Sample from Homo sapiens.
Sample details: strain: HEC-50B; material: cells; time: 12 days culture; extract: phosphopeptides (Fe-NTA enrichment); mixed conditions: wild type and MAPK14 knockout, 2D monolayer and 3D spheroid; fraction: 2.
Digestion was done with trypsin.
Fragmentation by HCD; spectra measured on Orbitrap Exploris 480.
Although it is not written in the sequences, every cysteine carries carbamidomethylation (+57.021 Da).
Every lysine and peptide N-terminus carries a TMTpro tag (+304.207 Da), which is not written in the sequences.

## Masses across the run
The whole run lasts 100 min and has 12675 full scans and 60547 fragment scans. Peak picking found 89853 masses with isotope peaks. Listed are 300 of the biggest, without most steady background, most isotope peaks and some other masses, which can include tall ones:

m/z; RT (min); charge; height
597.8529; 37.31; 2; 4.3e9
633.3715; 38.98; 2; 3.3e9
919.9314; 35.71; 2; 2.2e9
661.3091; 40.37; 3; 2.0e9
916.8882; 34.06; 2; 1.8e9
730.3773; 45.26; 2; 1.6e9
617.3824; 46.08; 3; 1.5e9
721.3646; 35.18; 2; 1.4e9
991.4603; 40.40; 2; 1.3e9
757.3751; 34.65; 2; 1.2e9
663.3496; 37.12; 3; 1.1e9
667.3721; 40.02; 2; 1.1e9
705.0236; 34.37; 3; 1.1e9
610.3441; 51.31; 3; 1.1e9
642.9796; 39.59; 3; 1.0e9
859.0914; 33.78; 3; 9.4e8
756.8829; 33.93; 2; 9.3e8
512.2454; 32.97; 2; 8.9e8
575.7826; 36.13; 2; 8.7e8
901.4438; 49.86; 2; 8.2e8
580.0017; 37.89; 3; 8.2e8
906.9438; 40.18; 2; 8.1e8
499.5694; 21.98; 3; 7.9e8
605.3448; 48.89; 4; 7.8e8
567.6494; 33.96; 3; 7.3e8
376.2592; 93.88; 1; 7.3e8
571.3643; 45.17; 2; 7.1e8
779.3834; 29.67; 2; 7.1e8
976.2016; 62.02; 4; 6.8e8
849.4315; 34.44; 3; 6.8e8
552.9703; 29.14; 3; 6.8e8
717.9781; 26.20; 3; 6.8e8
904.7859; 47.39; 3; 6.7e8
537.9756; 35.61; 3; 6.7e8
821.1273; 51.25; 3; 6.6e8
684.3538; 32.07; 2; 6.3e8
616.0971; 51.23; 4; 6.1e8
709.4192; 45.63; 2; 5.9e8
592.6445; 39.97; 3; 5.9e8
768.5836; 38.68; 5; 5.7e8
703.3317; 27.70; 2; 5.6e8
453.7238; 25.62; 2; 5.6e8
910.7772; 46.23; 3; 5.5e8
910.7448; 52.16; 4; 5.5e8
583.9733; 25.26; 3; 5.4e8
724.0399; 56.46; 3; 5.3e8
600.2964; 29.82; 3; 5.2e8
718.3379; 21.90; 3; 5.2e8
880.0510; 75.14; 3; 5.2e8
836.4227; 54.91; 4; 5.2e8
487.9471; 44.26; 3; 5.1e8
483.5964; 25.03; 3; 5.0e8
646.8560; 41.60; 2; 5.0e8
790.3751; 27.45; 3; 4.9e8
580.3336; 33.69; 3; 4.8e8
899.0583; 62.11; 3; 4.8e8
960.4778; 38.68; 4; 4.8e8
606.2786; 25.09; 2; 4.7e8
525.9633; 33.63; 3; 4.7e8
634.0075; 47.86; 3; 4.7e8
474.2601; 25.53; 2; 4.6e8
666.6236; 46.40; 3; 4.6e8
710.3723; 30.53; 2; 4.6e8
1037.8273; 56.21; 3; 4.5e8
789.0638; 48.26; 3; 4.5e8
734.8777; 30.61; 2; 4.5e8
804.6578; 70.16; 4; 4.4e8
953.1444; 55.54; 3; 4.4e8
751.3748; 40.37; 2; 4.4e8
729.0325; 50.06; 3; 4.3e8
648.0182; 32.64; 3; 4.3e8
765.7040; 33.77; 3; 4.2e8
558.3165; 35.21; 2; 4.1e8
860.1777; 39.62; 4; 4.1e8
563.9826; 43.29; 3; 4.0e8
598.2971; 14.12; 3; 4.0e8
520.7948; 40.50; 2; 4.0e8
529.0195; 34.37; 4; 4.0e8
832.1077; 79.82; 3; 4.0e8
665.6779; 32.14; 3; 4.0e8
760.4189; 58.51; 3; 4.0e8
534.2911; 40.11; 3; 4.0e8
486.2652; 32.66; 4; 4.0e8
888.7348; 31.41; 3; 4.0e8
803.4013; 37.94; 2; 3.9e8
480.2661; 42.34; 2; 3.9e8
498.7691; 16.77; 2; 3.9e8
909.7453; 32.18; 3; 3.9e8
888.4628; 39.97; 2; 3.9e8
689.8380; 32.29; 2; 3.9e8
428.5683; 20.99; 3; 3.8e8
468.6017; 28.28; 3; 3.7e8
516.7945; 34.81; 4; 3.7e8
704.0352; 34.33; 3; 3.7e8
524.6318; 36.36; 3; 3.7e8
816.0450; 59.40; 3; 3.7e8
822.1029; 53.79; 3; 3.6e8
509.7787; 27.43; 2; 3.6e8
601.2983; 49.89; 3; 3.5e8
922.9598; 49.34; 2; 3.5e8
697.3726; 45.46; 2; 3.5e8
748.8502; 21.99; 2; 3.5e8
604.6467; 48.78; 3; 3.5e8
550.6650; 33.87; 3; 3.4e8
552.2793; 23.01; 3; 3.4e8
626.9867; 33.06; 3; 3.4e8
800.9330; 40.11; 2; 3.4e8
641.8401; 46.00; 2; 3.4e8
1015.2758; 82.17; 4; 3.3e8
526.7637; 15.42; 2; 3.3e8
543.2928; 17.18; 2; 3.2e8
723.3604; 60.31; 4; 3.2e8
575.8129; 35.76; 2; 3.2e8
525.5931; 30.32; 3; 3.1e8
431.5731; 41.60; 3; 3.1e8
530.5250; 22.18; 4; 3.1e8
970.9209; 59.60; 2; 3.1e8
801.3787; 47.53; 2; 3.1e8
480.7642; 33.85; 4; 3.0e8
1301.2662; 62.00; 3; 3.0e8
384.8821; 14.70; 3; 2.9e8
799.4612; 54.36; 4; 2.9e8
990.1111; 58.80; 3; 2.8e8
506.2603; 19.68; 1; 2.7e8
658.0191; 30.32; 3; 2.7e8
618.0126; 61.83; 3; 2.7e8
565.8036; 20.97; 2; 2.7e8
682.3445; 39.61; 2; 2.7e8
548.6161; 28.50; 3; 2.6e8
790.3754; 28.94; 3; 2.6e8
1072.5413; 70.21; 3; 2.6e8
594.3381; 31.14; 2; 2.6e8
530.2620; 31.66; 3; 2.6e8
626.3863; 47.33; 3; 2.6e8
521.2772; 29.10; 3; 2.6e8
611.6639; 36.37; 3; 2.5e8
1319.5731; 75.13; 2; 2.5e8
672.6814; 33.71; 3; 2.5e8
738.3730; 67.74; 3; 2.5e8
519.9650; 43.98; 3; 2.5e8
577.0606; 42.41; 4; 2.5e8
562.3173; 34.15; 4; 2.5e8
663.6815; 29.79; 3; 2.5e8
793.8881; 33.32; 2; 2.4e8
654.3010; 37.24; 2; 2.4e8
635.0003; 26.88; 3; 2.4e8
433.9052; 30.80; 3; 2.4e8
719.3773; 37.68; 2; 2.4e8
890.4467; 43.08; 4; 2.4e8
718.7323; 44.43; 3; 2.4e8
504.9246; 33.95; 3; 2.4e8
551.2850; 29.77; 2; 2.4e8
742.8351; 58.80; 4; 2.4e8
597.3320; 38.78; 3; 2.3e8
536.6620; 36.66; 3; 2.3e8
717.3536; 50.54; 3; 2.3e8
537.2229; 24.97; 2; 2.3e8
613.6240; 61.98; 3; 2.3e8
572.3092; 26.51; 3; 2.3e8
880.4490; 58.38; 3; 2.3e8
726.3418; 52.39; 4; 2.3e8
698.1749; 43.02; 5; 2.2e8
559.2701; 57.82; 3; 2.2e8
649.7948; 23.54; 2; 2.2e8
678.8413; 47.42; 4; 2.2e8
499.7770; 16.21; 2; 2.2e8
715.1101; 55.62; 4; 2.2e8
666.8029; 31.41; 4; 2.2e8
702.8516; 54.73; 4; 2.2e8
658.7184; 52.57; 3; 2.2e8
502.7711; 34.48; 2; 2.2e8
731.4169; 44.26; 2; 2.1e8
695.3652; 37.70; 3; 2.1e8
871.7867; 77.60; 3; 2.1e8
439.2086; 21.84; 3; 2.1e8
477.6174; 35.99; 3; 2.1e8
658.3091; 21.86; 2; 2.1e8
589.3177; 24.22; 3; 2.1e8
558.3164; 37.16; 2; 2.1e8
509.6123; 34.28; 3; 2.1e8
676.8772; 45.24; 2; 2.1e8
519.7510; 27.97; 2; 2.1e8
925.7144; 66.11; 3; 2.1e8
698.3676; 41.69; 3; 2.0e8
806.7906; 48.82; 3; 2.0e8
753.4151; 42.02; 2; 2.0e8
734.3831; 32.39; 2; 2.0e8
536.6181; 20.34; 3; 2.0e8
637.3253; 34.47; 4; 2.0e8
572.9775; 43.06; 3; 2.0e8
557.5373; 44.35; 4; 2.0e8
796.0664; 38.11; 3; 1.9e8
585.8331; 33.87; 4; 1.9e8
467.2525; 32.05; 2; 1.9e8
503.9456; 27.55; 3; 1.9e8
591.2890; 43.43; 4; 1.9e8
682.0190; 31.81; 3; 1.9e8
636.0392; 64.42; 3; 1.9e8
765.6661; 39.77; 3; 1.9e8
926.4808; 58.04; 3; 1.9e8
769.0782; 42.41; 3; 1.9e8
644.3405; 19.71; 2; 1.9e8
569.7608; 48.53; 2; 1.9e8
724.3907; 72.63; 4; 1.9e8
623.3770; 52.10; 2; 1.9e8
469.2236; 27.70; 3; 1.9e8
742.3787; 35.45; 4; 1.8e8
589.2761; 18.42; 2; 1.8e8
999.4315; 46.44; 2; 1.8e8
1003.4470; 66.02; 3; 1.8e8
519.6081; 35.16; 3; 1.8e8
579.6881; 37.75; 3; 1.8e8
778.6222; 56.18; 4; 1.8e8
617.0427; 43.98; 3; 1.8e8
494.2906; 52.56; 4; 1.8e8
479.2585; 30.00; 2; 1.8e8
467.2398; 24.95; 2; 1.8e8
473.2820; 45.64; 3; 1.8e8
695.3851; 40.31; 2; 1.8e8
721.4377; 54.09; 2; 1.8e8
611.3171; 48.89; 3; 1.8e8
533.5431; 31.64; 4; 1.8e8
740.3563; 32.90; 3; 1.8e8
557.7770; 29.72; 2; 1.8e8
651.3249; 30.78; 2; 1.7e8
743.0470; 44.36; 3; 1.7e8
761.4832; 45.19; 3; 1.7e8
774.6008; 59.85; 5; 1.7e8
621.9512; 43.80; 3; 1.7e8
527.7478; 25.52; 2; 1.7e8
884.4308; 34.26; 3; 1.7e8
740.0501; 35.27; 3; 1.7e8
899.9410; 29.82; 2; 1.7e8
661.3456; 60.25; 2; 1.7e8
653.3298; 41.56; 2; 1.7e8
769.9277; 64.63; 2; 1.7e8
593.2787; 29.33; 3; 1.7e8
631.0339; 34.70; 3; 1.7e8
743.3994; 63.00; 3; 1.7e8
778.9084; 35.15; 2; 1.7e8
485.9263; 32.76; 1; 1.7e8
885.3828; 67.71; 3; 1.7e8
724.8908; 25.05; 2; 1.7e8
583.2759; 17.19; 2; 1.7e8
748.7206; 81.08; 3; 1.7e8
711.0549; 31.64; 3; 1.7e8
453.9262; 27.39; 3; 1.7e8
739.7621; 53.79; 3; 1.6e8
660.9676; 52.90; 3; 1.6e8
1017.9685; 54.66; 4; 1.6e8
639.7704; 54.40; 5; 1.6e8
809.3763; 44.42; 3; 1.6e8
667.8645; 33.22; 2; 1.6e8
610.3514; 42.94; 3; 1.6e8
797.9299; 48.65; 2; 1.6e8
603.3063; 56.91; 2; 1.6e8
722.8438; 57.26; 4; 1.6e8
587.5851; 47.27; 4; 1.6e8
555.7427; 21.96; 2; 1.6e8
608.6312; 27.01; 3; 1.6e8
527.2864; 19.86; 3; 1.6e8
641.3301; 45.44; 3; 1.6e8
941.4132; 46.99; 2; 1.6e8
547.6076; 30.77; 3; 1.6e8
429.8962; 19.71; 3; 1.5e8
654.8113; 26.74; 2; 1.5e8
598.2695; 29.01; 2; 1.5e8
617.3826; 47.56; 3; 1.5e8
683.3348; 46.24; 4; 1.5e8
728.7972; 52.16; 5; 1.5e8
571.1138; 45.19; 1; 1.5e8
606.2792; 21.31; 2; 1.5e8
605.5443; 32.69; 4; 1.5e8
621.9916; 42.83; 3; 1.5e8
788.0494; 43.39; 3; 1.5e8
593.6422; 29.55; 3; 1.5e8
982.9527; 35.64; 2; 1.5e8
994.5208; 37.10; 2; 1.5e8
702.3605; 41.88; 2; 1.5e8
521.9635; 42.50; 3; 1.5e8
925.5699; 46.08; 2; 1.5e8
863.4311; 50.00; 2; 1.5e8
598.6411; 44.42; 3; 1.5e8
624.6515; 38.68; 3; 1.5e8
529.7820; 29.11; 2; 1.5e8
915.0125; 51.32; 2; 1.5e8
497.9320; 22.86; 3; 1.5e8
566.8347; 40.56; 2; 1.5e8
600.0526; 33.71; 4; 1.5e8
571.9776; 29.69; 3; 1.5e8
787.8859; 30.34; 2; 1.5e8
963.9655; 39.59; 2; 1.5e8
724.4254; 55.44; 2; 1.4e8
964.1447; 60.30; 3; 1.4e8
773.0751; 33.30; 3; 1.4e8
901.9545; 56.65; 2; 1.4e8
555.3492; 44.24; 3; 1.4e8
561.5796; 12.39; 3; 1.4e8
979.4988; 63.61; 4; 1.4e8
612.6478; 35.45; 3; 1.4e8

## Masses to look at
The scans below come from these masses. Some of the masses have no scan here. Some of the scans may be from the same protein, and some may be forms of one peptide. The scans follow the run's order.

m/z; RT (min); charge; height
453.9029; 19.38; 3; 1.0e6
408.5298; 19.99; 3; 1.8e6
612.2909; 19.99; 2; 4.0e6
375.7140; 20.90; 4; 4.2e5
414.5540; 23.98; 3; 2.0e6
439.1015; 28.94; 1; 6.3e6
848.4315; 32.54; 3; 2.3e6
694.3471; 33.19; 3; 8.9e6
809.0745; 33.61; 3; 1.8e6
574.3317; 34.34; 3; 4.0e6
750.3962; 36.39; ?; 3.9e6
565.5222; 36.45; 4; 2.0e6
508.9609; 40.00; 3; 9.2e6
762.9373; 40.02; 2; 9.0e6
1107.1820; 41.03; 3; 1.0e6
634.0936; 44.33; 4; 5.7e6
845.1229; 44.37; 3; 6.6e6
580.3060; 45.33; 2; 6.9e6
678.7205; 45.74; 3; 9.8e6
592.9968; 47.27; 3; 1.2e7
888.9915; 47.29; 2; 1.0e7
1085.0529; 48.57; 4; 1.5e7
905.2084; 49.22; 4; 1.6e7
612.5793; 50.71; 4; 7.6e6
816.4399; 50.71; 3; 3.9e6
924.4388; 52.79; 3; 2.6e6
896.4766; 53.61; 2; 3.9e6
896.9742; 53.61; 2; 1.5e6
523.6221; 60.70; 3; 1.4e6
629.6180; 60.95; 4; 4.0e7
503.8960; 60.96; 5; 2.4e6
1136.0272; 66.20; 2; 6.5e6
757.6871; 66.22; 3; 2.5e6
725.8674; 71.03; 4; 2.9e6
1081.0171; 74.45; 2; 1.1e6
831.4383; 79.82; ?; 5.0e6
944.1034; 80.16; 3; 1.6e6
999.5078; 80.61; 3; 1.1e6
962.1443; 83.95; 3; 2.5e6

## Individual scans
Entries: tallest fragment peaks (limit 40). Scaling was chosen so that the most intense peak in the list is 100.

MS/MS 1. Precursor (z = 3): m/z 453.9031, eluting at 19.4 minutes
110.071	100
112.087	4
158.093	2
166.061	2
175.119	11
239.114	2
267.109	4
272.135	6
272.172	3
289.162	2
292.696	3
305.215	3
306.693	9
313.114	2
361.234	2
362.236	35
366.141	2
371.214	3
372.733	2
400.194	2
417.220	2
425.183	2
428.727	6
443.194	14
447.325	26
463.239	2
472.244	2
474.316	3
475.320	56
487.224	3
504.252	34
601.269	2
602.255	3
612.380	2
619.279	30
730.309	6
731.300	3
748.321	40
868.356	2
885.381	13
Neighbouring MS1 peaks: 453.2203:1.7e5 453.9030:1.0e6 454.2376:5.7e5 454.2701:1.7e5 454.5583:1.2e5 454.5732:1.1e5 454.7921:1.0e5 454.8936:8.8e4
Peptide call: GIHEDSQNR, probability 99%
Source protein: Heat shock protein HSP 90-alpha (HSP90AA1, P07900)
Annotation:
imm H: 110.07
imm R-NH3: 112.09
y1-NH3: 158.09
y1: 175.12
internal HE-CO: 239.11
internal HE: 267.11
y2-NH3: 272.14
y2: 289.16
intact tag: 305.22
b3(2+): 306.69
b1: 362.24
b4(2+): 371.21
y3-NH3: 400.19
y3: 417.22
b5(2+): 428.73
y7(2+): 443.19
a2: 447.33
b6-H2O(2+): 463.24
b6(2+): 472.24
b2: 475.32
y4-NH3: 487.22
y4: 504.25
y5-H2O: 601.27
y5-NH3: 602.26
b3: 612.38
y5: 619.28
y6-H2O: 730.31
y6-NH3: 731.30
y6: 748.32
y7-NH3: 868.36
y7: 885.38

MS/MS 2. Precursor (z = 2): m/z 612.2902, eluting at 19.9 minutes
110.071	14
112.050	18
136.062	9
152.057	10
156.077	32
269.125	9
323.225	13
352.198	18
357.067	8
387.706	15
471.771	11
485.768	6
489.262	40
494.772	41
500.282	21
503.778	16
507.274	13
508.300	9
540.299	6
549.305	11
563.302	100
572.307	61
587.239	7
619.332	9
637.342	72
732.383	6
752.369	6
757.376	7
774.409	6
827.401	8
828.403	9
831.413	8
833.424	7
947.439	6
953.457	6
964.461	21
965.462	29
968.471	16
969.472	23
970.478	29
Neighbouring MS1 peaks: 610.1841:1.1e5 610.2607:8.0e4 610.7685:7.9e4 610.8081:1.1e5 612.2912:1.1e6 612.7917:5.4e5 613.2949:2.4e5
Peptide call: S(+79.97)DERPVH, probability 99%
Source protein: E3 ubiquitin-protein ligase TRIM33 (TRIM33, Q9UPN9)
Annotation:
imm H: 110.07
y1: 156.08
y3: 352.20
b4-H3PO4(2+): 387.71
b6-H3PO4(2+): 485.77
b2-H3PO4: 489.26
y4: 508.30
parent-H3PO4(2+): 563.30
b2: 587.24
y5-H2O: 619.33
y5: 637.34
y6: 752.37
b4-H3PO4: 774.41

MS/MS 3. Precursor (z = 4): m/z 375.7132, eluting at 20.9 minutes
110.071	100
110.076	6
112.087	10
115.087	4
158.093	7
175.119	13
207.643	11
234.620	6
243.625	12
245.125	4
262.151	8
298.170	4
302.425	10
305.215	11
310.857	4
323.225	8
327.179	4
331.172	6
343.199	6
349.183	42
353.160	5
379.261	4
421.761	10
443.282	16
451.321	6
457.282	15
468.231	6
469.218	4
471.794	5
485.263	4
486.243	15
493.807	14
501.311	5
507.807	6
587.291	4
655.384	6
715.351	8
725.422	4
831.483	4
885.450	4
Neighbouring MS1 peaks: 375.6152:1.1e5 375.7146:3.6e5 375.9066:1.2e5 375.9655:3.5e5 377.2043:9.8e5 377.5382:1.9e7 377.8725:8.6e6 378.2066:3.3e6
Peptide call: GRPGIGATHSSR, probability 99%
Source protein: Small ribosomal subunit protein uS19 (RPS15, P62841)
Annotation:
imm H: 110.07
imm R-NH3: 112.09
y1-NH3: 158.09
y1: 175.12
y4-H2O(2+): 234.62
y4(2+): 243.63
y2-NH3: 245.13
y2: 262.15
intact tag: 305.22
y3-H2O: 331.17
internal IGAT: 343.20
y3: 349.18
b6(2+): 421.76
b7(2+): 457.28
y4-H2O: 468.23
y4-NH3: 469.22
y4: 486.24
b2-NH3: 501.31
b8(2+): 507.81
y5: 587.29
b4-NH3: 655.38
y7: 715.35
y9: 885.45

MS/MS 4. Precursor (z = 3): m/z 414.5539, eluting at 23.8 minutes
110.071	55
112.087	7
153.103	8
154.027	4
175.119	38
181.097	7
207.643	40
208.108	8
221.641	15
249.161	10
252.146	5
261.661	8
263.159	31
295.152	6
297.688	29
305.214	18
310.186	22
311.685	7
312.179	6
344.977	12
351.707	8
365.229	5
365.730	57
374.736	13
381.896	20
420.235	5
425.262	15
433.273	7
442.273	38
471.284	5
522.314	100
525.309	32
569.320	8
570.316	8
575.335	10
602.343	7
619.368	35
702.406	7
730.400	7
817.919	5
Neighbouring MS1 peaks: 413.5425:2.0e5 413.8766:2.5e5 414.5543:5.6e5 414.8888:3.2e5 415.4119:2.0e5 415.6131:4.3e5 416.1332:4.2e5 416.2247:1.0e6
Peptide call: HT(+79.97)PPLHR, probability 99%
Source protein: Protein-tyrosine kinase 2-beta (PTK2B, Q14289)
Annotation:
imm H: 110.07
imm R-NH3: 112.09
y1: 175.12
b1(2+): 221.64
y4(2+): 261.66
b2-H3PO4(2+): 263.16
y2-NH3: 295.15
intact tag: 305.21
y5(2+): 310.19
b3-H3PO4(2+): 311.69
y2: 312.18
y6-H3PO4(2+): 351.71
parent-H3PO4(3+): 381.90
y3: 425.26
b1: 442.27
y4: 522.31
b2-H3PO4: 525.31
y5-NH3: 602.34
y5: 619.37
y6-H3PO4: 702.41

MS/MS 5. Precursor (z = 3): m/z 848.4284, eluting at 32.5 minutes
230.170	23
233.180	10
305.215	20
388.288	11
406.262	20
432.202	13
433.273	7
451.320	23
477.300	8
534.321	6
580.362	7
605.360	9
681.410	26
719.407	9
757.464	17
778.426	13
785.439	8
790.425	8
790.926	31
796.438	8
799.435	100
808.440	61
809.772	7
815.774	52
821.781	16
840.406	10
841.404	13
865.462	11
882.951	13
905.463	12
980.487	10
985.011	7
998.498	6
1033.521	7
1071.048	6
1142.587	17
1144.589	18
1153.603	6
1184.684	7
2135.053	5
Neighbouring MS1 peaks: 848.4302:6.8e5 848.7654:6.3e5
Peptide call: TAGANGEQKDS(+79.97)DTEK, probability 99%
Source protein: Ankyrin repeat domain-containing protein 11 (ANKRD11, Q6UB99)
Annotation:
intact tag: 305.22
b1: 406.26
y1: 451.32
b2: 477.30
b3: 534.32
y2: 580.36
b4: 605.36
y3: 681.41
b5: 719.41
y4-H2O: 778.43
b10(2+): 790.93
y4: 796.44
parent-H3PO4(3+): 815.77
y5-H3PO4: 865.46
b12-H3PO4(2+): 882.95
b7: 905.46
y6-H3PO4: 980.49
y13-H3PO4(2+): 985.01
b8: 1033.52

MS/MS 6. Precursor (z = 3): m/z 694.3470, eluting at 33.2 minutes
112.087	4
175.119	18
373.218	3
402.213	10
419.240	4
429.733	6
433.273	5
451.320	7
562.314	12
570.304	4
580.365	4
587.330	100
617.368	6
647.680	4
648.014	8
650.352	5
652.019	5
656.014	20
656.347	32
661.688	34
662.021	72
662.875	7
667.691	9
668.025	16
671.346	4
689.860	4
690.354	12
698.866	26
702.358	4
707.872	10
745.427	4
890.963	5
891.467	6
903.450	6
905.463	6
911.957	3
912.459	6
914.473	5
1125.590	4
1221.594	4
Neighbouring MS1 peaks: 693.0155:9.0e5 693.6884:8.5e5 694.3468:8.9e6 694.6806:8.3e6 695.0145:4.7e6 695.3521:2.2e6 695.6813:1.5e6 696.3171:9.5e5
Peptide call: RSS(+79.97)QPPADRDPAPFR, probability 55%; else RS(+79.97)SQPPADRDPAPFR, probability 45%
Positional isomers that this scan does not fully resolve.
Source protein: Cleavage and polyadenylation specificity factor subunit 1 (CPSF1, Q10570)
Annotation, taking the likeliest candidate:
imm R-NH3: 112.09
y1: 175.12
b4-H3PO4(2+): 373.22
y3-NH3: 402.21
y3: 419.24
y7(2+): 429.73
y5-NH3: 570.30
y5: 587.33
b3-H3PO4: 617.37
parent-H3PO4(3+): 661.69
parent-H3PO4(3+)+i: 662.02
b10-H3PO4(2+): 698.87
y6: 702.36
b4-H3PO4: 745.43
b8-H3PO4: 1125.59
y11-NH3: 1221.59

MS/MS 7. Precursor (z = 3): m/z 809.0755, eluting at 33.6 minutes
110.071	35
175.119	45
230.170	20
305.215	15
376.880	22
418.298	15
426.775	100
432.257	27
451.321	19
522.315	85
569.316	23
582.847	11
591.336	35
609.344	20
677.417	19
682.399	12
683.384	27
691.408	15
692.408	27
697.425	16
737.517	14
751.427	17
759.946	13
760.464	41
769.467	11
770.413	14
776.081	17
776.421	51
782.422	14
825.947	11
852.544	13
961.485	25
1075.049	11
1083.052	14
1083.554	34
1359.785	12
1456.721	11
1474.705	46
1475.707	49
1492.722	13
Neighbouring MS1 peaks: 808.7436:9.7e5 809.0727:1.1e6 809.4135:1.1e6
Peptide call: KDPSGASNPSADS(+79.97)PLHR with an M+1 precursor, probability 85%; else KDPSGASNPS(+79.97)ADSPLHR with an M+1 precursor, probability 5%
Positional isomers that this scan does not fully resolve.
Source protein: Hepatocyte nuclear factor 3-alpha (FOXA1, P55317)
Annotation, taking the likeliest candidate:
imm H: 110.07
y1: 175.12
intact tag: 305.22
b2(2+): 426.78
y4: 522.32
b6(2+): 582.85
y5-H3PO4: 591.34
b8(2+): 683.38
b1: 737.52
parent-H3PO4(3+): 776.08
parent-H3PO4(3+)+i: 776.42
b2: 852.54
y9-H3PO4: 961.49
y15-H3PO4: 1474.71
y15-H3PO4+i: 1475.71

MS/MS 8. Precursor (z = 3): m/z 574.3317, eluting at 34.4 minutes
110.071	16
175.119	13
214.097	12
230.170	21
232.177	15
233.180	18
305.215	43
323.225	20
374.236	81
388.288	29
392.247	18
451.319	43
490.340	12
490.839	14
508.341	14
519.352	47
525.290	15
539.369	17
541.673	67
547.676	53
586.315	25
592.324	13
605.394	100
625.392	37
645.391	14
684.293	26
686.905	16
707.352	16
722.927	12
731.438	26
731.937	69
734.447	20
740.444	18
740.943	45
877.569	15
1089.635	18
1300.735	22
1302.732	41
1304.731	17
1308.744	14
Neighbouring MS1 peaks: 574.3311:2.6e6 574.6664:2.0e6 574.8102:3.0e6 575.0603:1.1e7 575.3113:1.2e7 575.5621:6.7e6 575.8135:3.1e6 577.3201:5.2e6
Peptide call: S(+79.97)PDKPGK, probability 99%
Source protein: Hepatocyte nuclear factor 3-alpha (FOXA1, P55317) (or a close relative)
Annotation:
intact tag: 305.22
y1: 451.32
y2: 508.34
y4(2+): 519.35
parent-H3PO4(3+): 541.67
b3-H3PO4: 586.32
y3: 605.39
y6(2+): 625.39
internal PDK: 645.39
b3: 684.29

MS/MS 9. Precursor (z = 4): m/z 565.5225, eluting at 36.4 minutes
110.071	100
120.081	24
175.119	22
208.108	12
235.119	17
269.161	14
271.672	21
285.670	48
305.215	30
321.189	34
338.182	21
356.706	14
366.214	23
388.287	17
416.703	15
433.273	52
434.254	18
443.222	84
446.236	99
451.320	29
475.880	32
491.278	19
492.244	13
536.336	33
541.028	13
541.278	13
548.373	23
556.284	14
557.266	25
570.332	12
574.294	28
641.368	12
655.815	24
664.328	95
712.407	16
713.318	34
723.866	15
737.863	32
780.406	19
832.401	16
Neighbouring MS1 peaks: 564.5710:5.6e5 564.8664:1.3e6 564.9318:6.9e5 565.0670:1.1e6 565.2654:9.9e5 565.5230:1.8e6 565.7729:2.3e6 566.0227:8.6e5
Peptide call: RHS(+79.97)MREEDFIQPSSR, probability 90%
Source protein: Protein-tyrosine kinase 2-beta (PTK2B, Q14289)
Annotation:
imm H: 110.07
imm F: 120.08
y1: 175.12
intact tag: 305.22
y4: 446.24
b8(3+): 475.88
parent-H3PO4(4+): 541.03
parent-H3PO4(4+)+i: 541.28
y5-H2O: 556.28
y5-NH3: 557.27
y5: 574.29
b8-H3PO4(2+): 664.33
b8(2+): 713.32
b9-H3PO4(2+): 737.86

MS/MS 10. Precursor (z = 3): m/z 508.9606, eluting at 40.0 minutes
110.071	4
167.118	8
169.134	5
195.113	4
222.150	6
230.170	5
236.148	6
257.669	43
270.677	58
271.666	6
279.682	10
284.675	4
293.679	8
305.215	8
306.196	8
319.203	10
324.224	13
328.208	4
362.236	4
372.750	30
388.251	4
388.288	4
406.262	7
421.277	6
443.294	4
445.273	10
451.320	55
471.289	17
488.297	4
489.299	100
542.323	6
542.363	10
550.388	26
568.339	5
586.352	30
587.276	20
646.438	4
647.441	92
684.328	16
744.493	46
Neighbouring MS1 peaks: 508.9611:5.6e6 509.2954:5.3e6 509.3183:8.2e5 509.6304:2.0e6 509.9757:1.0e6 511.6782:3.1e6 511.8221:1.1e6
Peptide call: TT(+79.97)PPPPVK, probability 95%
Source protein: NCK-interacting protein with SH3 domain (NCKIPSD, Q9NZQ3)
Annotation:
internal PP-CO: 167.12
internal PP: 195.11
intact tag: 305.22
y3(2+): 324.22
y4(2+): 372.75
b1: 406.26
y5(2+): 421.28
y1: 451.32
b2-H3PO4: 489.30
y2: 550.39
b3-H3PO4: 586.35
b2: 587.28
y3: 647.44
b3: 684.33
y4: 744.49

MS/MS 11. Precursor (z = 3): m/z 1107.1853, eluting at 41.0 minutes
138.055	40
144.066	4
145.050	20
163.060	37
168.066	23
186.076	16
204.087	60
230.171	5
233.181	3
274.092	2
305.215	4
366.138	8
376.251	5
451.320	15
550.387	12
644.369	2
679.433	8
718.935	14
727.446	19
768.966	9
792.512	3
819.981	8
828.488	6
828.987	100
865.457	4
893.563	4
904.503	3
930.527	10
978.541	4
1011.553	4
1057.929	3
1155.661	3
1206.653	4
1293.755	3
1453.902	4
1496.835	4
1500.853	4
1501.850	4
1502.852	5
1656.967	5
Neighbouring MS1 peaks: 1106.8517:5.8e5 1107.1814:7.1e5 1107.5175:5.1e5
Peptide call: AN(+1864.63)ATIEVK with an M+1 precursor, probability 90%
Source protein: Neuroplastin (NPTN, Q9Y639)
Annotation:
HexNAc fragment: 138.06
HexNAc fragment: 144.07
HexNAc-2H2O: 168.07
HexNAc-H2O: 186.08
HexNAc: 204.09
intact tag: 305.22
HexHexNAc: 366.14
b1: 376.25
y1: 451.32
y2: 550.39
b4-H2O: 644.37
y3: 679.43
Y0(2+): 727.45
y4: 792.51
Y1(2+): 828.99
y5: 893.56
b6: 904.50
Y2(2+): 930.53
Y3(2+): 1011.55
Y1: 1656.97

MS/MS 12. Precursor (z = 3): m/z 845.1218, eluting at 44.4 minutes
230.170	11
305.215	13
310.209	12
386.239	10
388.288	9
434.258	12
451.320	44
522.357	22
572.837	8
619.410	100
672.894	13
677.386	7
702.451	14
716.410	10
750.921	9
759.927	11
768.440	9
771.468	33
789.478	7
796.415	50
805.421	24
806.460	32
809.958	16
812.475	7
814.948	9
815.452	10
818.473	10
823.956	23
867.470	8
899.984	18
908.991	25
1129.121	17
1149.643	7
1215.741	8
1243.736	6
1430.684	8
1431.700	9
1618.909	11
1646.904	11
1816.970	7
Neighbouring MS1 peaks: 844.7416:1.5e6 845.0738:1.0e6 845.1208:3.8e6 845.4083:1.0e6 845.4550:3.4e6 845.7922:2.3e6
Peptide call: ESRPGLVTVTSSQST(+79.97)PAK, probability 98%
Source protein: Denticleless protein homolog (DTL, Q9NZJ0)
Annotation:
intact tag: 305.22
y3(2+): 310.21
b1: 434.26
y1: 451.32
y2: 522.36
b8(2+): 572.84
y3: 619.41
b10(2+): 672.89
b3: 677.39
y4-H3PO4: 702.45
b11(2+): 716.41
b12-H2O(2+): 750.92
b12(2+): 759.93
y5-H3PO4: 789.48
b13-H2O(2+): 814.95
b13-H2O(2+)+i: 815.45
b13(2+): 823.96
b14(2+): 867.47
b15-H3PO4(2+): 908.99
a9: 1215.74
b9: 1243.74
a13: 1618.91
b13: 1646.90
b15-H3PO4: 1816.97

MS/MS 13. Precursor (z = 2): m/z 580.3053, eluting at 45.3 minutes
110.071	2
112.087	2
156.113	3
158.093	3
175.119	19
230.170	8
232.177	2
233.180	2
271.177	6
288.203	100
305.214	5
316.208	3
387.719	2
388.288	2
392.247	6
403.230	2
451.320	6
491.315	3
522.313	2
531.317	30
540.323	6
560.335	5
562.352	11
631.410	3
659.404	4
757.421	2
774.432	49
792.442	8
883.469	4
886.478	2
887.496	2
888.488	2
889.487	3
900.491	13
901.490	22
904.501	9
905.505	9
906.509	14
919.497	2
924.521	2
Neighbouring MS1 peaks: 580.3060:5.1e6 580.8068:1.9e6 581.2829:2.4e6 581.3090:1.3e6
Peptide call: SVS(+79.97)VDIR, probability 99%
Source protein: Ankyrin repeat domain-containing protein 11 (ANKRD11, Q6UB99)
Annotation:
imm R-NH3: 112.09
y1-NH3: 158.09
y1: 175.12
y2-NH3: 271.18
y2: 288.20
intact tag: 305.21
b1: 392.25
y3: 403.23
b2: 491.32
parent-H3PO4(2+): 531.32
b3-H3PO4: 560.34
b4-H3PO4: 659.40
b5-H3PO4: 774.43

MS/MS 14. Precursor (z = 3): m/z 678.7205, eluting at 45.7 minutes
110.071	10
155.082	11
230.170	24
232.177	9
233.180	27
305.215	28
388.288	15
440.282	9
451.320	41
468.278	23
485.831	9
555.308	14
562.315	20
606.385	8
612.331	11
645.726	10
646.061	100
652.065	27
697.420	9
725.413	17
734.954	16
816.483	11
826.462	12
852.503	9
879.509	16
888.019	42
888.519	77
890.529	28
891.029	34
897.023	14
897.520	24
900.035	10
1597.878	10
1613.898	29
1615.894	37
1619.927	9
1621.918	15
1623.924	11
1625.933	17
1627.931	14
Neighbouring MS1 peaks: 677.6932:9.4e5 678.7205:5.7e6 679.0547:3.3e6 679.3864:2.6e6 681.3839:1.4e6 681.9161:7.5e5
Peptide call: YSGLTAS(+79.97)SKK, probability 95%
Source protein: Uncharacterized protein KIAA1143 (KIAA1143, Q96AT1)
Annotation:
intact tag: 305.22
a1: 440.28
y1: 451.32
b1: 468.28
y3(2+): 485.83
b2: 555.31
y6-H3PO4(2+): 606.39
b3: 612.33
parent-H3PO4(3+): 646.06
a4: 697.42
b4: 725.41
y9-H3PO4(2+): 734.95
b5: 826.46

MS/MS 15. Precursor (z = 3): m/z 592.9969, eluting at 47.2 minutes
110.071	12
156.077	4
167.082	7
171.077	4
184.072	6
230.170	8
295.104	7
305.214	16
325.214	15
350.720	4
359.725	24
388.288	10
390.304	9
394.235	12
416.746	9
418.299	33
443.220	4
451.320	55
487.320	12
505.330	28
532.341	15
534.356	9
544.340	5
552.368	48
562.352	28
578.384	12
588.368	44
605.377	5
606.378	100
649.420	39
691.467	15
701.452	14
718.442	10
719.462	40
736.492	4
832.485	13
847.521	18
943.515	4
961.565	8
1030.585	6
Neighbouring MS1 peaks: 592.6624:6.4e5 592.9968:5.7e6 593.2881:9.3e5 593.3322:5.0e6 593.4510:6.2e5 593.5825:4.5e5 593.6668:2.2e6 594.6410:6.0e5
Peptide call: LSTIQNS(+79.97)PTK, probability 99%
Source protein: Protein SLX4IP (SLX4IP, Q5VYV7)
Annotation:
intact tag: 305.21
y3(2+): 325.21
y4-H3PO4(2+): 359.73
a1: 390.30
y5-H3PO4(2+): 416.75
b1: 418.30
y1: 451.32
b2-H2O: 487.32
b2: 505.33
y2-H2O: 534.36
y2: 552.37
a3: 578.38
b3-H2O: 588.37
b3: 606.38
y3: 649.42
a4: 691.47
b4-H2O: 701.45
y4-H3PO4: 718.44
b4: 719.46
y5-H3PO4: 832.49
b5: 847.52
b6: 961.57
b7-H3PO4: 1030.59

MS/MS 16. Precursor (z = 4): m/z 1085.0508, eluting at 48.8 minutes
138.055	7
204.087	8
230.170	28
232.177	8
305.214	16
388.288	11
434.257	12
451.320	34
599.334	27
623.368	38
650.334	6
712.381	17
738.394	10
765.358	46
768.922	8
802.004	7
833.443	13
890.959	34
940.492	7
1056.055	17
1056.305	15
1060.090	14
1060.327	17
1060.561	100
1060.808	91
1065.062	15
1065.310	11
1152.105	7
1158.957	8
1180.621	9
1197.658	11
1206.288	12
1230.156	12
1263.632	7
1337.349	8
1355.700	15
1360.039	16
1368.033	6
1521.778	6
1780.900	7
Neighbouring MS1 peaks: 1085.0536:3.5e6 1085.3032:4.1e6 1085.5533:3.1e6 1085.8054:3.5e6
Peptide call: ESEDKPEIEDVGS(+79.97)DEEEEKKDGDK, probability 99%
Source protein: Heat shock protein HSP 90-alpha (HSP90AA1, P07900)
Annotation:
intact tag: 305.21
b1: 434.26
y1: 451.32
b5(2+): 599.33
y3: 623.37
b3: 650.33
b7(2+): 712.38
y4: 738.39
b4: 765.36
b8(2+): 768.92
y6(2+): 802.00
b9(2+): 833.44
b10(2+): 890.96
b11(2+): 940.49
y10(2+): 1060.09
parent-H3PO4(4+): 1060.56
parent-H3PO4(4+)+i: 1060.81
y12-H3PO4(2+): 1152.11
b5: 1197.66
y14-H3PO4(2+): 1230.16
y19-H3PO4(2+): 1521.78
b10: 1780.90

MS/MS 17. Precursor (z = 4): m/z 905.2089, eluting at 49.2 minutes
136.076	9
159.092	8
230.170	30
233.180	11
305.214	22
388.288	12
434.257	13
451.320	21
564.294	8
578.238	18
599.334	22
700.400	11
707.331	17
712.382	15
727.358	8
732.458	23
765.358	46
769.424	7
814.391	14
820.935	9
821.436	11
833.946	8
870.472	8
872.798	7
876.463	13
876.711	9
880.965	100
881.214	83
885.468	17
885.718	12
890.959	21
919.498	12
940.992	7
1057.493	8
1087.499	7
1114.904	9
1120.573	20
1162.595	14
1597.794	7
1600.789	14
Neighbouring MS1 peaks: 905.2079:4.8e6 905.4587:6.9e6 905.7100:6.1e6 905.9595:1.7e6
Against scan 16, this peptide measures about 719.37 Da lighter. The peaks in common include scan 16's b1, b4, b5(2+), b7(2+), b10(2+) and y1. Moved by the same mass, divided by the ion's charge: scan 16's y10(2+) to 700.40 (y6(2+) here).
Peptide call: ESEDKPEIEDVGS(+79.97)DEEEEKK, probability 90%
Source protein: Heat shock protein HSP 90-alpha (HSP90AA1, P07900)
Annotation:
intact tag: 305.21
b1: 434.26
y1: 451.32
b5(2+): 599.33
y6(2+): 700.40
b7(2+): 712.38
b4: 765.36
y9-H3PO4(2+): 820.94
y9-H3PO4(2+)+i: 821.44
y10-H3PO4(2+): 870.47
b10(2+): 890.96

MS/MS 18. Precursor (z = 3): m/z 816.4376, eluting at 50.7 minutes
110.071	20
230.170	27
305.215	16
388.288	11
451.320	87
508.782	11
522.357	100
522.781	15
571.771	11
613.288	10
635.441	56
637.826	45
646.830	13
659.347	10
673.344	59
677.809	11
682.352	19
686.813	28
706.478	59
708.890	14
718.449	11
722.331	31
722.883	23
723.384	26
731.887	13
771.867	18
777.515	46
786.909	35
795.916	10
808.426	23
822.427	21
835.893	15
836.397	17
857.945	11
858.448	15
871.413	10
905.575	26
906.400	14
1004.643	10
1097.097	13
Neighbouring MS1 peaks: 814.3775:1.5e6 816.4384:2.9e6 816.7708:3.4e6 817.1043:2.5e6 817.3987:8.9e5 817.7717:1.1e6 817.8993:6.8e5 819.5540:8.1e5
Peptide call: YRS(+79.97)DVHTEAVQAALAK, probability 99%
Source protein: Disco-interacting protein 2 homolog C (DIP2C, Q9Y2E4)
Annotation:
imm H: 110.07
intact tag: 305.22
y1: 451.32
y2: 522.36
b6-H3PO4(2+): 522.78
b6(2+): 571.77
b7-H2O(2+): 613.29
y3: 635.44
b8-H3PO4(2+): 637.83
b9-H3PO4(2+): 673.34
b8-H2O(2+): 677.81
b8(2+): 686.81
y4: 706.48
b9(2+): 722.33
b10-H3PO4(2+): 722.88
b10-H3PO4(2+)+i: 723.38
b10(2+): 771.87
y5: 777.52
b11-H3PO4(2+): 786.91
b4-H3PO4: 808.43
b12-H3PO4(2+): 822.43
b11(2+): 835.89
b11(2+)+i: 836.40
b13-H3PO4(2+): 857.95
b13-H3PO4(2+)+i: 858.45
b12(2+): 871.41
y6: 905.58
b4: 906.40
y7: 1004.64

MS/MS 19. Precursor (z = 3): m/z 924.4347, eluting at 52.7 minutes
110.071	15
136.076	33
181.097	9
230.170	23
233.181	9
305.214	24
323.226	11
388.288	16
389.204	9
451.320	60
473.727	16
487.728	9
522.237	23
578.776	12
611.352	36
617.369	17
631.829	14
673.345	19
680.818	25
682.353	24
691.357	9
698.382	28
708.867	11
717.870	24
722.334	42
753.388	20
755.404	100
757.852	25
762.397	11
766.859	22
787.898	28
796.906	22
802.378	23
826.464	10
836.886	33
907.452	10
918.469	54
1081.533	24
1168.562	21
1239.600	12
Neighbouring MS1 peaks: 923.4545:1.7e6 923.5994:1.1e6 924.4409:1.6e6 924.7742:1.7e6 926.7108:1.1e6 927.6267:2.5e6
Peptide call: RSS(+79.97)CVSLGETAASYYGSCK, probability 50%; else RS(+79.97)SCVSLGETAASYYGSCK, probability 40%
Positional isomers that this scan does not fully resolve.
Source protein: cGMP-inhibited 3',5'-cyclic phosphodiesterase 3B (PDE3B, Q13370)
Annotation, taking the likeliest candidate:
imm Y: 136.08
intact tag: 305.21
b4-H3PO4(2+): 389.20
y1: 451.32
b5(2+): 487.73
b6-H2O(2+): 522.24
b7-H2O(2+): 578.78
y2: 611.35
b3-H3PO4: 617.37
b9-H3PO4(2+): 631.83
b9(2+): 680.82
b10-H3PO4(2+): 682.35
y3: 698.38
b11-H3PO4(2+): 717.87
b10-H2O(2+): 722.33
b12-H3PO4(2+): 753.39
y4: 755.40
b11-H2O(2+): 757.85
b11(2+): 766.86
b13-H3PO4(2+): 796.91
b12(2+): 802.38
b13-H2O(2+): 836.89
y5: 918.47
y6: 1081.53
y7: 1168.56
y8: 1239.60

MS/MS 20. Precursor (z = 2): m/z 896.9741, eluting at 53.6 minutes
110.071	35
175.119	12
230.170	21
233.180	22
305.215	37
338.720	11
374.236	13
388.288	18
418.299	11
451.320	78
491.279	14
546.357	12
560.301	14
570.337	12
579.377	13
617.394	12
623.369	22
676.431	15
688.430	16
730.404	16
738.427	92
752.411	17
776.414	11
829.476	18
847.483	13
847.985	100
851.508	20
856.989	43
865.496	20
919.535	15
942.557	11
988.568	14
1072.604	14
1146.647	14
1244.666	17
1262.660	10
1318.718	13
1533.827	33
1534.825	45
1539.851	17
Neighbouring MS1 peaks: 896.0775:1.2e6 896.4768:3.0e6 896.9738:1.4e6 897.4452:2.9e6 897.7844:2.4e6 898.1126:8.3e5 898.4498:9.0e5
Peptide call: GES(+79.97)GLVLEGDK with an M+1 precursor, probability 99%
Source protein: Ribosomal protein S6 kinase delta-1 (RPS6KC1, Q96S38)
Annotation:
intact tag: 305.22
y1: 451.32
b2: 491.28
b3-H3PO4: 560.30
y3: 623.37
b5-H3PO4: 730.40
y4: 752.41
b6-H3PO4: 829.48
parent-H3PO4(2+): 847.48
parent-H3PO4(2+)+i: 847.99
y5: 865.50
b7-H3PO4: 942.56

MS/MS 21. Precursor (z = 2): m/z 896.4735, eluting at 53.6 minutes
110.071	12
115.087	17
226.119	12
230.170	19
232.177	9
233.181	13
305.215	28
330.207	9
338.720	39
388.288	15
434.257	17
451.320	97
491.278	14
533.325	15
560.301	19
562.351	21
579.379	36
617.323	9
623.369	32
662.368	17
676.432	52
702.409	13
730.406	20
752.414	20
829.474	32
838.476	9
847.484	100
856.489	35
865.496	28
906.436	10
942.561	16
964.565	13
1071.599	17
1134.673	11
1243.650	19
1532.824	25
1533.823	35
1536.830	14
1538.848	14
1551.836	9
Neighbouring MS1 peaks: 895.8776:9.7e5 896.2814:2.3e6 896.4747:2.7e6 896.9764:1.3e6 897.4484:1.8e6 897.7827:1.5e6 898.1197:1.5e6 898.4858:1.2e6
Peptide call: GES(+79.97)GLVLEGDK, probability 98%
Source protein: Ribosomal protein S6 kinase delta-1 (RPS6KC1, Q96S38)
Annotation:
intact tag: 305.22
y1: 451.32
b2: 491.28
b3-H3PO4: 560.30
b4-H3PO4: 617.32
y3: 623.37
b5-H3PO4: 730.41
y4: 752.41
b6-H3PO4: 829.47
parent-H3PO4(2+): 847.48
y5: 865.50
b7-H3PO4: 942.56
y6: 964.57
b8-H3PO4: 1071.60
y8: 1134.67
b10-H3PO4: 1243.65

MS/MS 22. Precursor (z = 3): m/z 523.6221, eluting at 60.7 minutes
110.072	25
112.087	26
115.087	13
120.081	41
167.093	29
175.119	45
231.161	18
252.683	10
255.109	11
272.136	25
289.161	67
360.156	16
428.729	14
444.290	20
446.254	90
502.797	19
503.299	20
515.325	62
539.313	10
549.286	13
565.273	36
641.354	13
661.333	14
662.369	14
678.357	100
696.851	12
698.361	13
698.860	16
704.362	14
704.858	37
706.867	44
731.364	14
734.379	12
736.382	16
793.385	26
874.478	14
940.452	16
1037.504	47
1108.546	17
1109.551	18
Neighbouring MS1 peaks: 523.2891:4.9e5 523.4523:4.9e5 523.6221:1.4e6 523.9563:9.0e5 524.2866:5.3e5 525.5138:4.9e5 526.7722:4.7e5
Peptide call: RAPFDLFENR, probability 99%
Source protein: Heat shock protein HSP 90-alpha (HSP90AA1, P07900)
Annotation:
imm R-NH3: 112.09
imm F: 120.08
y1: 175.12
b1(2+): 231.16
y2-NH3: 272.14
y2: 289.16
internal PFD: 360.16
b5(2+): 446.25
b6(2+): 502.80
b6(2+)+i: 503.30
b2-NH3: 515.33
y4: 565.27
y5-NH3: 661.33
y5: 678.36
y6: 793.39
b5-NH3: 874.48
y7: 940.45
y8: 1037.50
y9: 1108.55
y9+i: 1109.55

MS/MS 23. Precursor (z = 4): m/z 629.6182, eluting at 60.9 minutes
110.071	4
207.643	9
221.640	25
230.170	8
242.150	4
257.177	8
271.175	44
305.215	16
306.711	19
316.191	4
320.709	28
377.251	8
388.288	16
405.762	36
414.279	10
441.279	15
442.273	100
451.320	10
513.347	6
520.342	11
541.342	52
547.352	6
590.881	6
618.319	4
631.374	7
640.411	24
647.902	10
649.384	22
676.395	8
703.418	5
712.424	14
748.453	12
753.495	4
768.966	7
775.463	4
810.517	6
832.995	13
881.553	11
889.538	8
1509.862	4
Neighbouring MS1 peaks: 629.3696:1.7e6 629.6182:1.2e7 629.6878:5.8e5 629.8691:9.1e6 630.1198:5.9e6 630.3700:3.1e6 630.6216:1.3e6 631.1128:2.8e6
Peptide call: HVVLGAIENKVES(+79.97)K, probability 99%
Source protein: N-alpha-acetyltransferase 10 (NAA10, P41227)
Annotation:
imm H: 110.07
b1(2+): 221.64
internal LGA: 242.15
b2(2+): 271.18
intact tag: 305.22
b3(2+): 320.71
b4(2+): 377.25
b5(2+): 405.76
a1: 414.28
b6(2+): 441.28
b1: 442.27
y1: 451.32
a2: 513.35
y2-H3PO4: 520.34
b2: 541.34
internal NK: 547.35
y5-H3PO4(2+): 590.88
y2: 618.32
b3: 640.41
y6-H3PO4(2+): 647.90
y3-H3PO4: 649.38
internal ENK: 676.40
y7-H3PO4(2+): 712.42
y4-H3PO4: 748.45
b4: 753.50
y8-H3PO4(2+): 768.97
internal ENKV: 775.46
b5: 810.52
y10-H3PO4(2+): 833.00
b6: 881.55
y11-H3PO4(2+): 889.54

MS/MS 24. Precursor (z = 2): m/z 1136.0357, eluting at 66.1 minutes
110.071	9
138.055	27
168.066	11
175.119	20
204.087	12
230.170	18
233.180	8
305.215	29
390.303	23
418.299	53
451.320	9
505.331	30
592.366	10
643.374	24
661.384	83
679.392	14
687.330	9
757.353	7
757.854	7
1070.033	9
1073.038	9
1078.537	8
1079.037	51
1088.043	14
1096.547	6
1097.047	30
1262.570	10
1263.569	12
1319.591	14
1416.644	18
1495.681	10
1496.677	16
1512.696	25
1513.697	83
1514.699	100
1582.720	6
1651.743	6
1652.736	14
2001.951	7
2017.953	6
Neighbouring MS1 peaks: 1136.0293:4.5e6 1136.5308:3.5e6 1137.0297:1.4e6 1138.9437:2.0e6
Peptide call: LSSS(+79.97)PPGPYGQEMYAFR, probability 80%
Source protein: 5'-AMP-activated protein kinase subunit beta-2 (PRKAB2, O43741), if the peptide is right
Annotation:
y1: 175.12
intact tag: 305.22
a1: 390.30
b1: 418.30
b2: 505.33
b3: 592.37
b4-H3PO4: 661.38
y5: 687.33
y13-NH3: 1495.68
y13-NH3+i: 1496.68
y13: 1512.70

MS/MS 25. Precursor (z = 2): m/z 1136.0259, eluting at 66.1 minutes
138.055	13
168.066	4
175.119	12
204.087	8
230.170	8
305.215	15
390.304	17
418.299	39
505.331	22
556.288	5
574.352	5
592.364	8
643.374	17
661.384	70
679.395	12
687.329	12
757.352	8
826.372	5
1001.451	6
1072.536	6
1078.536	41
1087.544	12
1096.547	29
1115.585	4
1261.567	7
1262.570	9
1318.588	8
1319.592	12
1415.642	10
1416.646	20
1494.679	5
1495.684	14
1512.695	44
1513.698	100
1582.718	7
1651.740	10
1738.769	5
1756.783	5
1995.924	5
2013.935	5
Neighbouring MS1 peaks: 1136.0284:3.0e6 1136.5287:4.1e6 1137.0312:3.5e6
Peptide call: LSSS(+79.97)PPGPYGQEMYAFR, probability 98%
Source protein: 5'-AMP-activated protein kinase subunit beta-2 (PRKAB2, O43741)
Annotation:
y1: 175.12
intact tag: 305.22
a1: 390.30
b1: 418.30
b2: 505.33
y4: 556.29
b3-H2O: 574.35
b3: 592.36
b4-H3PO4: 661.38
y5: 687.33
y8: 1001.45
y10: 1261.57
y10+i: 1262.57
y11: 1318.59
y11+i: 1319.59
y12: 1415.64
y13-H2O: 1494.68
y13: 1512.70

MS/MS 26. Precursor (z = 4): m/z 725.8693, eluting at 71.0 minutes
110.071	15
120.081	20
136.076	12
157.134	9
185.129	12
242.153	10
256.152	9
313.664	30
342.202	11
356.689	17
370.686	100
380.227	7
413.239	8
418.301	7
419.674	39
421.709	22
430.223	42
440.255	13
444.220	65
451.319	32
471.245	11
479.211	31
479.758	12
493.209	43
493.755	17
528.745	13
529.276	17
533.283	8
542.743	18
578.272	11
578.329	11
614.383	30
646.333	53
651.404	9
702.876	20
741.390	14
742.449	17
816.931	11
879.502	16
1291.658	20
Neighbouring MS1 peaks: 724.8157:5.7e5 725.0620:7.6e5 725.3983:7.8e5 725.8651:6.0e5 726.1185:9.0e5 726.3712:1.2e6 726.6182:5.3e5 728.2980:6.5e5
Peptide call: S(+79.97)HNDFVAILDLPEGEHQYK, probability 99%
Source protein: 5'-AMP-activated protein kinase subunit beta-2 (PRKAB2, O43741)
Annotation:
imm H: 110.07
imm F: 120.08
imm Y: 136.08
internal AI-CO: 157.13
internal AI: 185.13
b2-H3PO4(2+): 256.15
internal ILD: 342.20
b4-H3PO4(2+): 370.69
internal AILD: 413.24
b4(2+): 419.67
y4(2+): 440.26
a1: 444.22
y1: 451.32
b5(2+): 493.21
b6-H3PO4(2+): 493.76
b7-H3PO4(2+): 529.28
y6(2+): 533.28
b6(2+): 542.74
y2: 614.38
y8(2+): 646.33
y9(2+): 702.88
y3: 742.45
y11(2+): 816.93
y4: 879.50
y8: 1291.66

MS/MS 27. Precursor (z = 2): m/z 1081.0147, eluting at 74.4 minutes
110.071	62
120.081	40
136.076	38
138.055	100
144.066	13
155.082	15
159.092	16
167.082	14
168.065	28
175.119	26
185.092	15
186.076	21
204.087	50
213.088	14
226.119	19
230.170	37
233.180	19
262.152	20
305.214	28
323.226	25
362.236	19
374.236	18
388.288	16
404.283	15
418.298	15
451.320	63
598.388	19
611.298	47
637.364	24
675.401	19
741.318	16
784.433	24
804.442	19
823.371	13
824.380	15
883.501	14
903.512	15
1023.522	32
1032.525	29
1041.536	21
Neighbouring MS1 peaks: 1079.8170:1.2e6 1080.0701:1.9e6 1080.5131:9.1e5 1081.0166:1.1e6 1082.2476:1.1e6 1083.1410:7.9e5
Peptide call: GFQFVS(+79.97)SSLPDICYR with an M+1 precursor, probability 40%; else GFQFVSS(+79.97)SLPDICYR with an M+1 precursor, probability 35%; else GFQFVSSS(+79.97)LPDICYR with an M+1 precursor, probability 15%
Positional isomers that this scan does not fully resolve.
Source protein: CCHC-type zinc finger nucleic acid binding protein (CNBP, P62633)
Annotation, taking the likeliest candidate:
imm F: 120.08
imm Y: 136.08
y1: 175.12
intact tag: 305.21
b1: 362.24
y4: 611.30
b3: 637.36
b4: 784.43
y6: 823.37
y6+i: 824.38
b5: 883.50

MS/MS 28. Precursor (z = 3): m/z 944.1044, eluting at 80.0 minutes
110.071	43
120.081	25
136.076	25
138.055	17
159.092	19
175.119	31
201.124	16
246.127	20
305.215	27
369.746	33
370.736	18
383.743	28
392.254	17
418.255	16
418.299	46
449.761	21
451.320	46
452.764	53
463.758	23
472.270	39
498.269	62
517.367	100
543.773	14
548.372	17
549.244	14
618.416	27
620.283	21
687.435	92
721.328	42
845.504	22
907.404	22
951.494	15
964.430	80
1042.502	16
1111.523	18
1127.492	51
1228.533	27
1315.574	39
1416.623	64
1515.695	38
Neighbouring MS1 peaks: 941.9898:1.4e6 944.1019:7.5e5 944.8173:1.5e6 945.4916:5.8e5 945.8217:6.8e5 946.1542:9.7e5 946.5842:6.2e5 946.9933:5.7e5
Peptide call: LVTS(+79.97)PCCIVTSTYGWTANMER, probability 99%
Source protein: Heat shock protein HSP 90-alpha (HSP90AA1, P07900)
Annotation:
imm Y: 136.08
imm W: 159.09
y1: 175.12
internal VT: 201.12
intact tag: 305.22
b1: 418.30
b2: 517.37
y4: 549.24
b3: 618.42
y5: 620.28
b4-H3PO4: 687.44
y6: 721.33
y7: 907.40
y8: 964.43
b6: 1042.50
y9: 1127.49
y10: 1228.53
y11: 1315.57
y12: 1416.62
y13: 1515.70

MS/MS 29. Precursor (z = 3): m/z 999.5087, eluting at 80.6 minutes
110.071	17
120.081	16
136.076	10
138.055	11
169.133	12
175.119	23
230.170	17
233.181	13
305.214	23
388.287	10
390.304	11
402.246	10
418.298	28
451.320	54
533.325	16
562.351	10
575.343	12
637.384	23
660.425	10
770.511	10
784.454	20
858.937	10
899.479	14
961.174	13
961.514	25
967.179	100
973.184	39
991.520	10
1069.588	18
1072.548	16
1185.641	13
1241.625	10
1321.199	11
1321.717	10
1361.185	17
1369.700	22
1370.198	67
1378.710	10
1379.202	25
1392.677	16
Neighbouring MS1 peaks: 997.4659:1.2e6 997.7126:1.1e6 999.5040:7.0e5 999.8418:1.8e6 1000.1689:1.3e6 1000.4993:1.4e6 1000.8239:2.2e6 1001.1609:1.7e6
Peptide call: IDS(+79.97)KDSAS(+79.97)ELLGLDFGEK, probability 50%; else IDS(+79.97)KDS(+79.97)ASELLGLDFGEK, probability 45%
Positional isomers that this scan does not fully resolve.
Source protein: Ribosomal protein S6 kinase delta-1 (RPS6KC1, Q96S38)
Annotation, taking the likeliest candidate:
imm F: 120.08
intact tag: 305.21
a1: 390.30
b1: 418.30
y1: 451.32
b2: 533.33
y2-H2O: 562.35
b5-H3PO4(2+): 575.34
y3: 637.38
y4: 784.45
b10-H3PO4(2+): 858.94
y5: 899.48
y7: 1069.59

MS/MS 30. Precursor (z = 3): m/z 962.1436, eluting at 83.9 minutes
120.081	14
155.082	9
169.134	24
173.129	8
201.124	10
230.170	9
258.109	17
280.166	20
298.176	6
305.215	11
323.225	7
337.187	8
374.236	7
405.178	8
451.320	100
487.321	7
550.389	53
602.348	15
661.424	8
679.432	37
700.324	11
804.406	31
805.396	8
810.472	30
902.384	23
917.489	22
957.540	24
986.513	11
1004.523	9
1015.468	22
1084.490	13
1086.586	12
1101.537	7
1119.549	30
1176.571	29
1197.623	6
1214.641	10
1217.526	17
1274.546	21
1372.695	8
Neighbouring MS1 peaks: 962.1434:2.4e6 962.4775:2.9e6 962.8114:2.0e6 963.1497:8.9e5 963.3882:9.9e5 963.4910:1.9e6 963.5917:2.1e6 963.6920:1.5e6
Peptide call: S(+79.97)LDSDLSDGPVTVQEFMEVK, probability 99%
Source protein: ARF GTPase-activating protein GIT2 (GIT2, Q14161)
Annotation:
imm F: 120.08
internal GP: 155.08
internal LS-CO: 173.13
internal LS: 201.12
internal QE: 258.11
internal PVT-H2O: 280.17
internal PVT: 298.18
intact tag: 305.22
internal QEF: 405.18
y1: 451.32
b2-H3PO4: 487.32
y2: 550.39
b3-H3PO4: 602.35
y3-H2O: 661.42
y3: 679.43
b3: 700.32
b5-H3PO4: 804.41
y4: 810.47
b5: 902.38
b6-H3PO4: 917.49
y5: 957.54
b7-H3PO4: 1004.52
b6: 1015.47
b7-H2O: 1084.49
y6: 1086.59
b8-H3PO4: 1119.55
b9-H3PO4: 1176.57
y7-NH3: 1197.62
y7: 1214.64
b8: 1217.53
b9: 1274.55
b11-H3PO4: 1372.70

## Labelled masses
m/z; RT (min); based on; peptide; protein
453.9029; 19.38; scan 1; GIHEDSQNR; HSP90AA1
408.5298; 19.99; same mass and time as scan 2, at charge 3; S(+79.97)DERPVH; TRIM33
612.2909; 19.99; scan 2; S(+79.97)DERPVH; TRIM33
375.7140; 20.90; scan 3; GRPGIGATHSSR; RPS15
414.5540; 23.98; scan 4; HT(+79.97)PPLHR; PTK2B
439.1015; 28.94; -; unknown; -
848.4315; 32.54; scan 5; TAGANGEQKDS(+79.97)DTEK; ANKRD11
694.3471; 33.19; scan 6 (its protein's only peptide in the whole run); RSS(+79.97)QPPADRDPAPFR (site uncertain); CPSF1 (rests on one peptide)
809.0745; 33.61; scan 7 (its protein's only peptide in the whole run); KDPSGASNPSADS(+79.97)PLHR with an M+1 precursor (site uncertain); FOXA1 (rests on one peptide)
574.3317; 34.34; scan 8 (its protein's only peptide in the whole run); S(+79.97)PDKPGK; FOXA1 (or a close relative) (rests on one peptide)
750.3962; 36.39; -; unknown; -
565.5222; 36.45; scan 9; RHS(+79.97)MREEDFIQPSSR; PTK2B
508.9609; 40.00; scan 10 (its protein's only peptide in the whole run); TT(+79.97)PPPPVK; NCKIPSD (rests on one peptide)
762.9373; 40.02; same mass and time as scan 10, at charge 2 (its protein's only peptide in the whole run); TT(+79.97)PPPPVK; NCKIPSD (rests on one peptide)
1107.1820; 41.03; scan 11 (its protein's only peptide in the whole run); AN(+1864.63)ATIEVK with an M+1 precursor; NPTN (rests on one peptide)
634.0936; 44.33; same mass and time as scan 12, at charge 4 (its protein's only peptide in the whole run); ESRPGLVTVTSSQST(+79.97)PAK; DTL (rests on one peptide)
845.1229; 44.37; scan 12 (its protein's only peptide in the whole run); ESRPGLVTVTSSQST(+79.97)PAK; DTL (rests on one peptide)
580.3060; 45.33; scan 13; SVS(+79.97)VDIR; ANKRD11
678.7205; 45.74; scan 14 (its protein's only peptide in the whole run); YSGLTAS(+79.97)SKK; KIAA1143 (rests on one peptide)
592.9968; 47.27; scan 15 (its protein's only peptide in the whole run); LSTIQNS(+79.97)PTK; SLX4IP (rests on one peptide)
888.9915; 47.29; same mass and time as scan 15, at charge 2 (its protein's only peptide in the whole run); LSTIQNS(+79.97)PTK; SLX4IP (rests on one peptide)
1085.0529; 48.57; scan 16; ESEDKPEIEDVGS(+79.97)DEEEEKKDGDK; HSP90AA1
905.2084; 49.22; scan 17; ESEDKPEIEDVGS(+79.97)DEEEEKK; HSP90AA1
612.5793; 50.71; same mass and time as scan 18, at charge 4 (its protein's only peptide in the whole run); YRS(+79.97)DVHTEAVQAALAK; DIP2C (rests on one peptide)
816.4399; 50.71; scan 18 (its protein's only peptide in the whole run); YRS(+79.97)DVHTEAVQAALAK; DIP2C (rests on one peptide)
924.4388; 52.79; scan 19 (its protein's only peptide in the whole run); RSS(+79.97)CVSLGETAASYYGSCK (site uncertain); PDE3B (rests on one peptide)
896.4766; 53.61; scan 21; GES(+79.97)GLVLEGDK; RPS6KC1
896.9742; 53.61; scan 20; GES(+79.97)GLVLEGDK with an M+1 precursor; RPS6KC1
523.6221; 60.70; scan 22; RAPFDLFENR; HSP90AA1
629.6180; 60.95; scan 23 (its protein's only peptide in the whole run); HVVLGAIENKVES(+79.97)K; NAA10 (rests on one peptide)
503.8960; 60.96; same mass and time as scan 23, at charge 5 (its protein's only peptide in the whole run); HVVLGAIENKVES(+79.97)K; NAA10 (rests on one peptide)
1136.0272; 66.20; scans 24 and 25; LSSS(+79.97)PPGPYGQEMYAFR; PRKAB2
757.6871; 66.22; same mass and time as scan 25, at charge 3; LSSS(+79.97)PPGPYGQEMYAFR; PRKAB2
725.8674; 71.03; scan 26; S(+79.97)HNDFVAILDLPEGEHQYK; PRKAB2
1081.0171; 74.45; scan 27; GFQFVS(+79.97)SSLPDICYR with an M+1 precursor (site uncertain); CNBP
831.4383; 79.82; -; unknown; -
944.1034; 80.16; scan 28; LVTS(+79.97)PCCIVTSTYGWTANMER; HSP90AA1
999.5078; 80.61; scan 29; IDS(+79.97)KDSAS(+79.97)ELLGLDFGEK (site uncertain); RPS6KC1
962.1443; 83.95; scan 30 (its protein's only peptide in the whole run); S(+79.97)LDSDLSDGPVTVQEFMEVK; GIT2 (rests on one peptide)

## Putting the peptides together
- Scans 1, 16, 17, 22 and 28: 5 peptides of Heat shock protein HSP 90-alpha (HSP90AA1, P07900). These scans cover residues 251-274, 346-355, 448-456 and 592-612 of its 732 residues.
- Scans 4 and 9: 2 peptides of Protein-tyrosine kinase 2-beta (PTK2B, Q14289). These scans cover residues 764-770 and 776-790 of its 1009 residues.
- Scans 5 and 13: 2 peptides of Ankyrin repeat domain-containing protein 11 (ANKRD11, Q6UB99). These scans cover residues 63-77 and 1790-1796 of its 2663 residues.
- Scans 7 and 8: 2 peptides of Hepatocyte nuclear factor 3-alpha (FOXA1, P55317). These scans cover residues 234-240 and 295-311 of its 472 residues. 1 of the peptides could also come from a close relative.
- Scans 20, 21 and 29: 2 peptides of Ribosomal protein S6 kinase delta-1 (RPS6KC1, Q96S38). These scans cover residues 603-620 and 870-880 of its 1066 residues.
- Scans 25 and 26: 2 peptides of 5'-AMP-activated protein kinase subunit beta-2 (PRKAB2, O43741). These scans cover residues 108-126 and 181-197 of its 272 residues. Scan 24 may belong here too.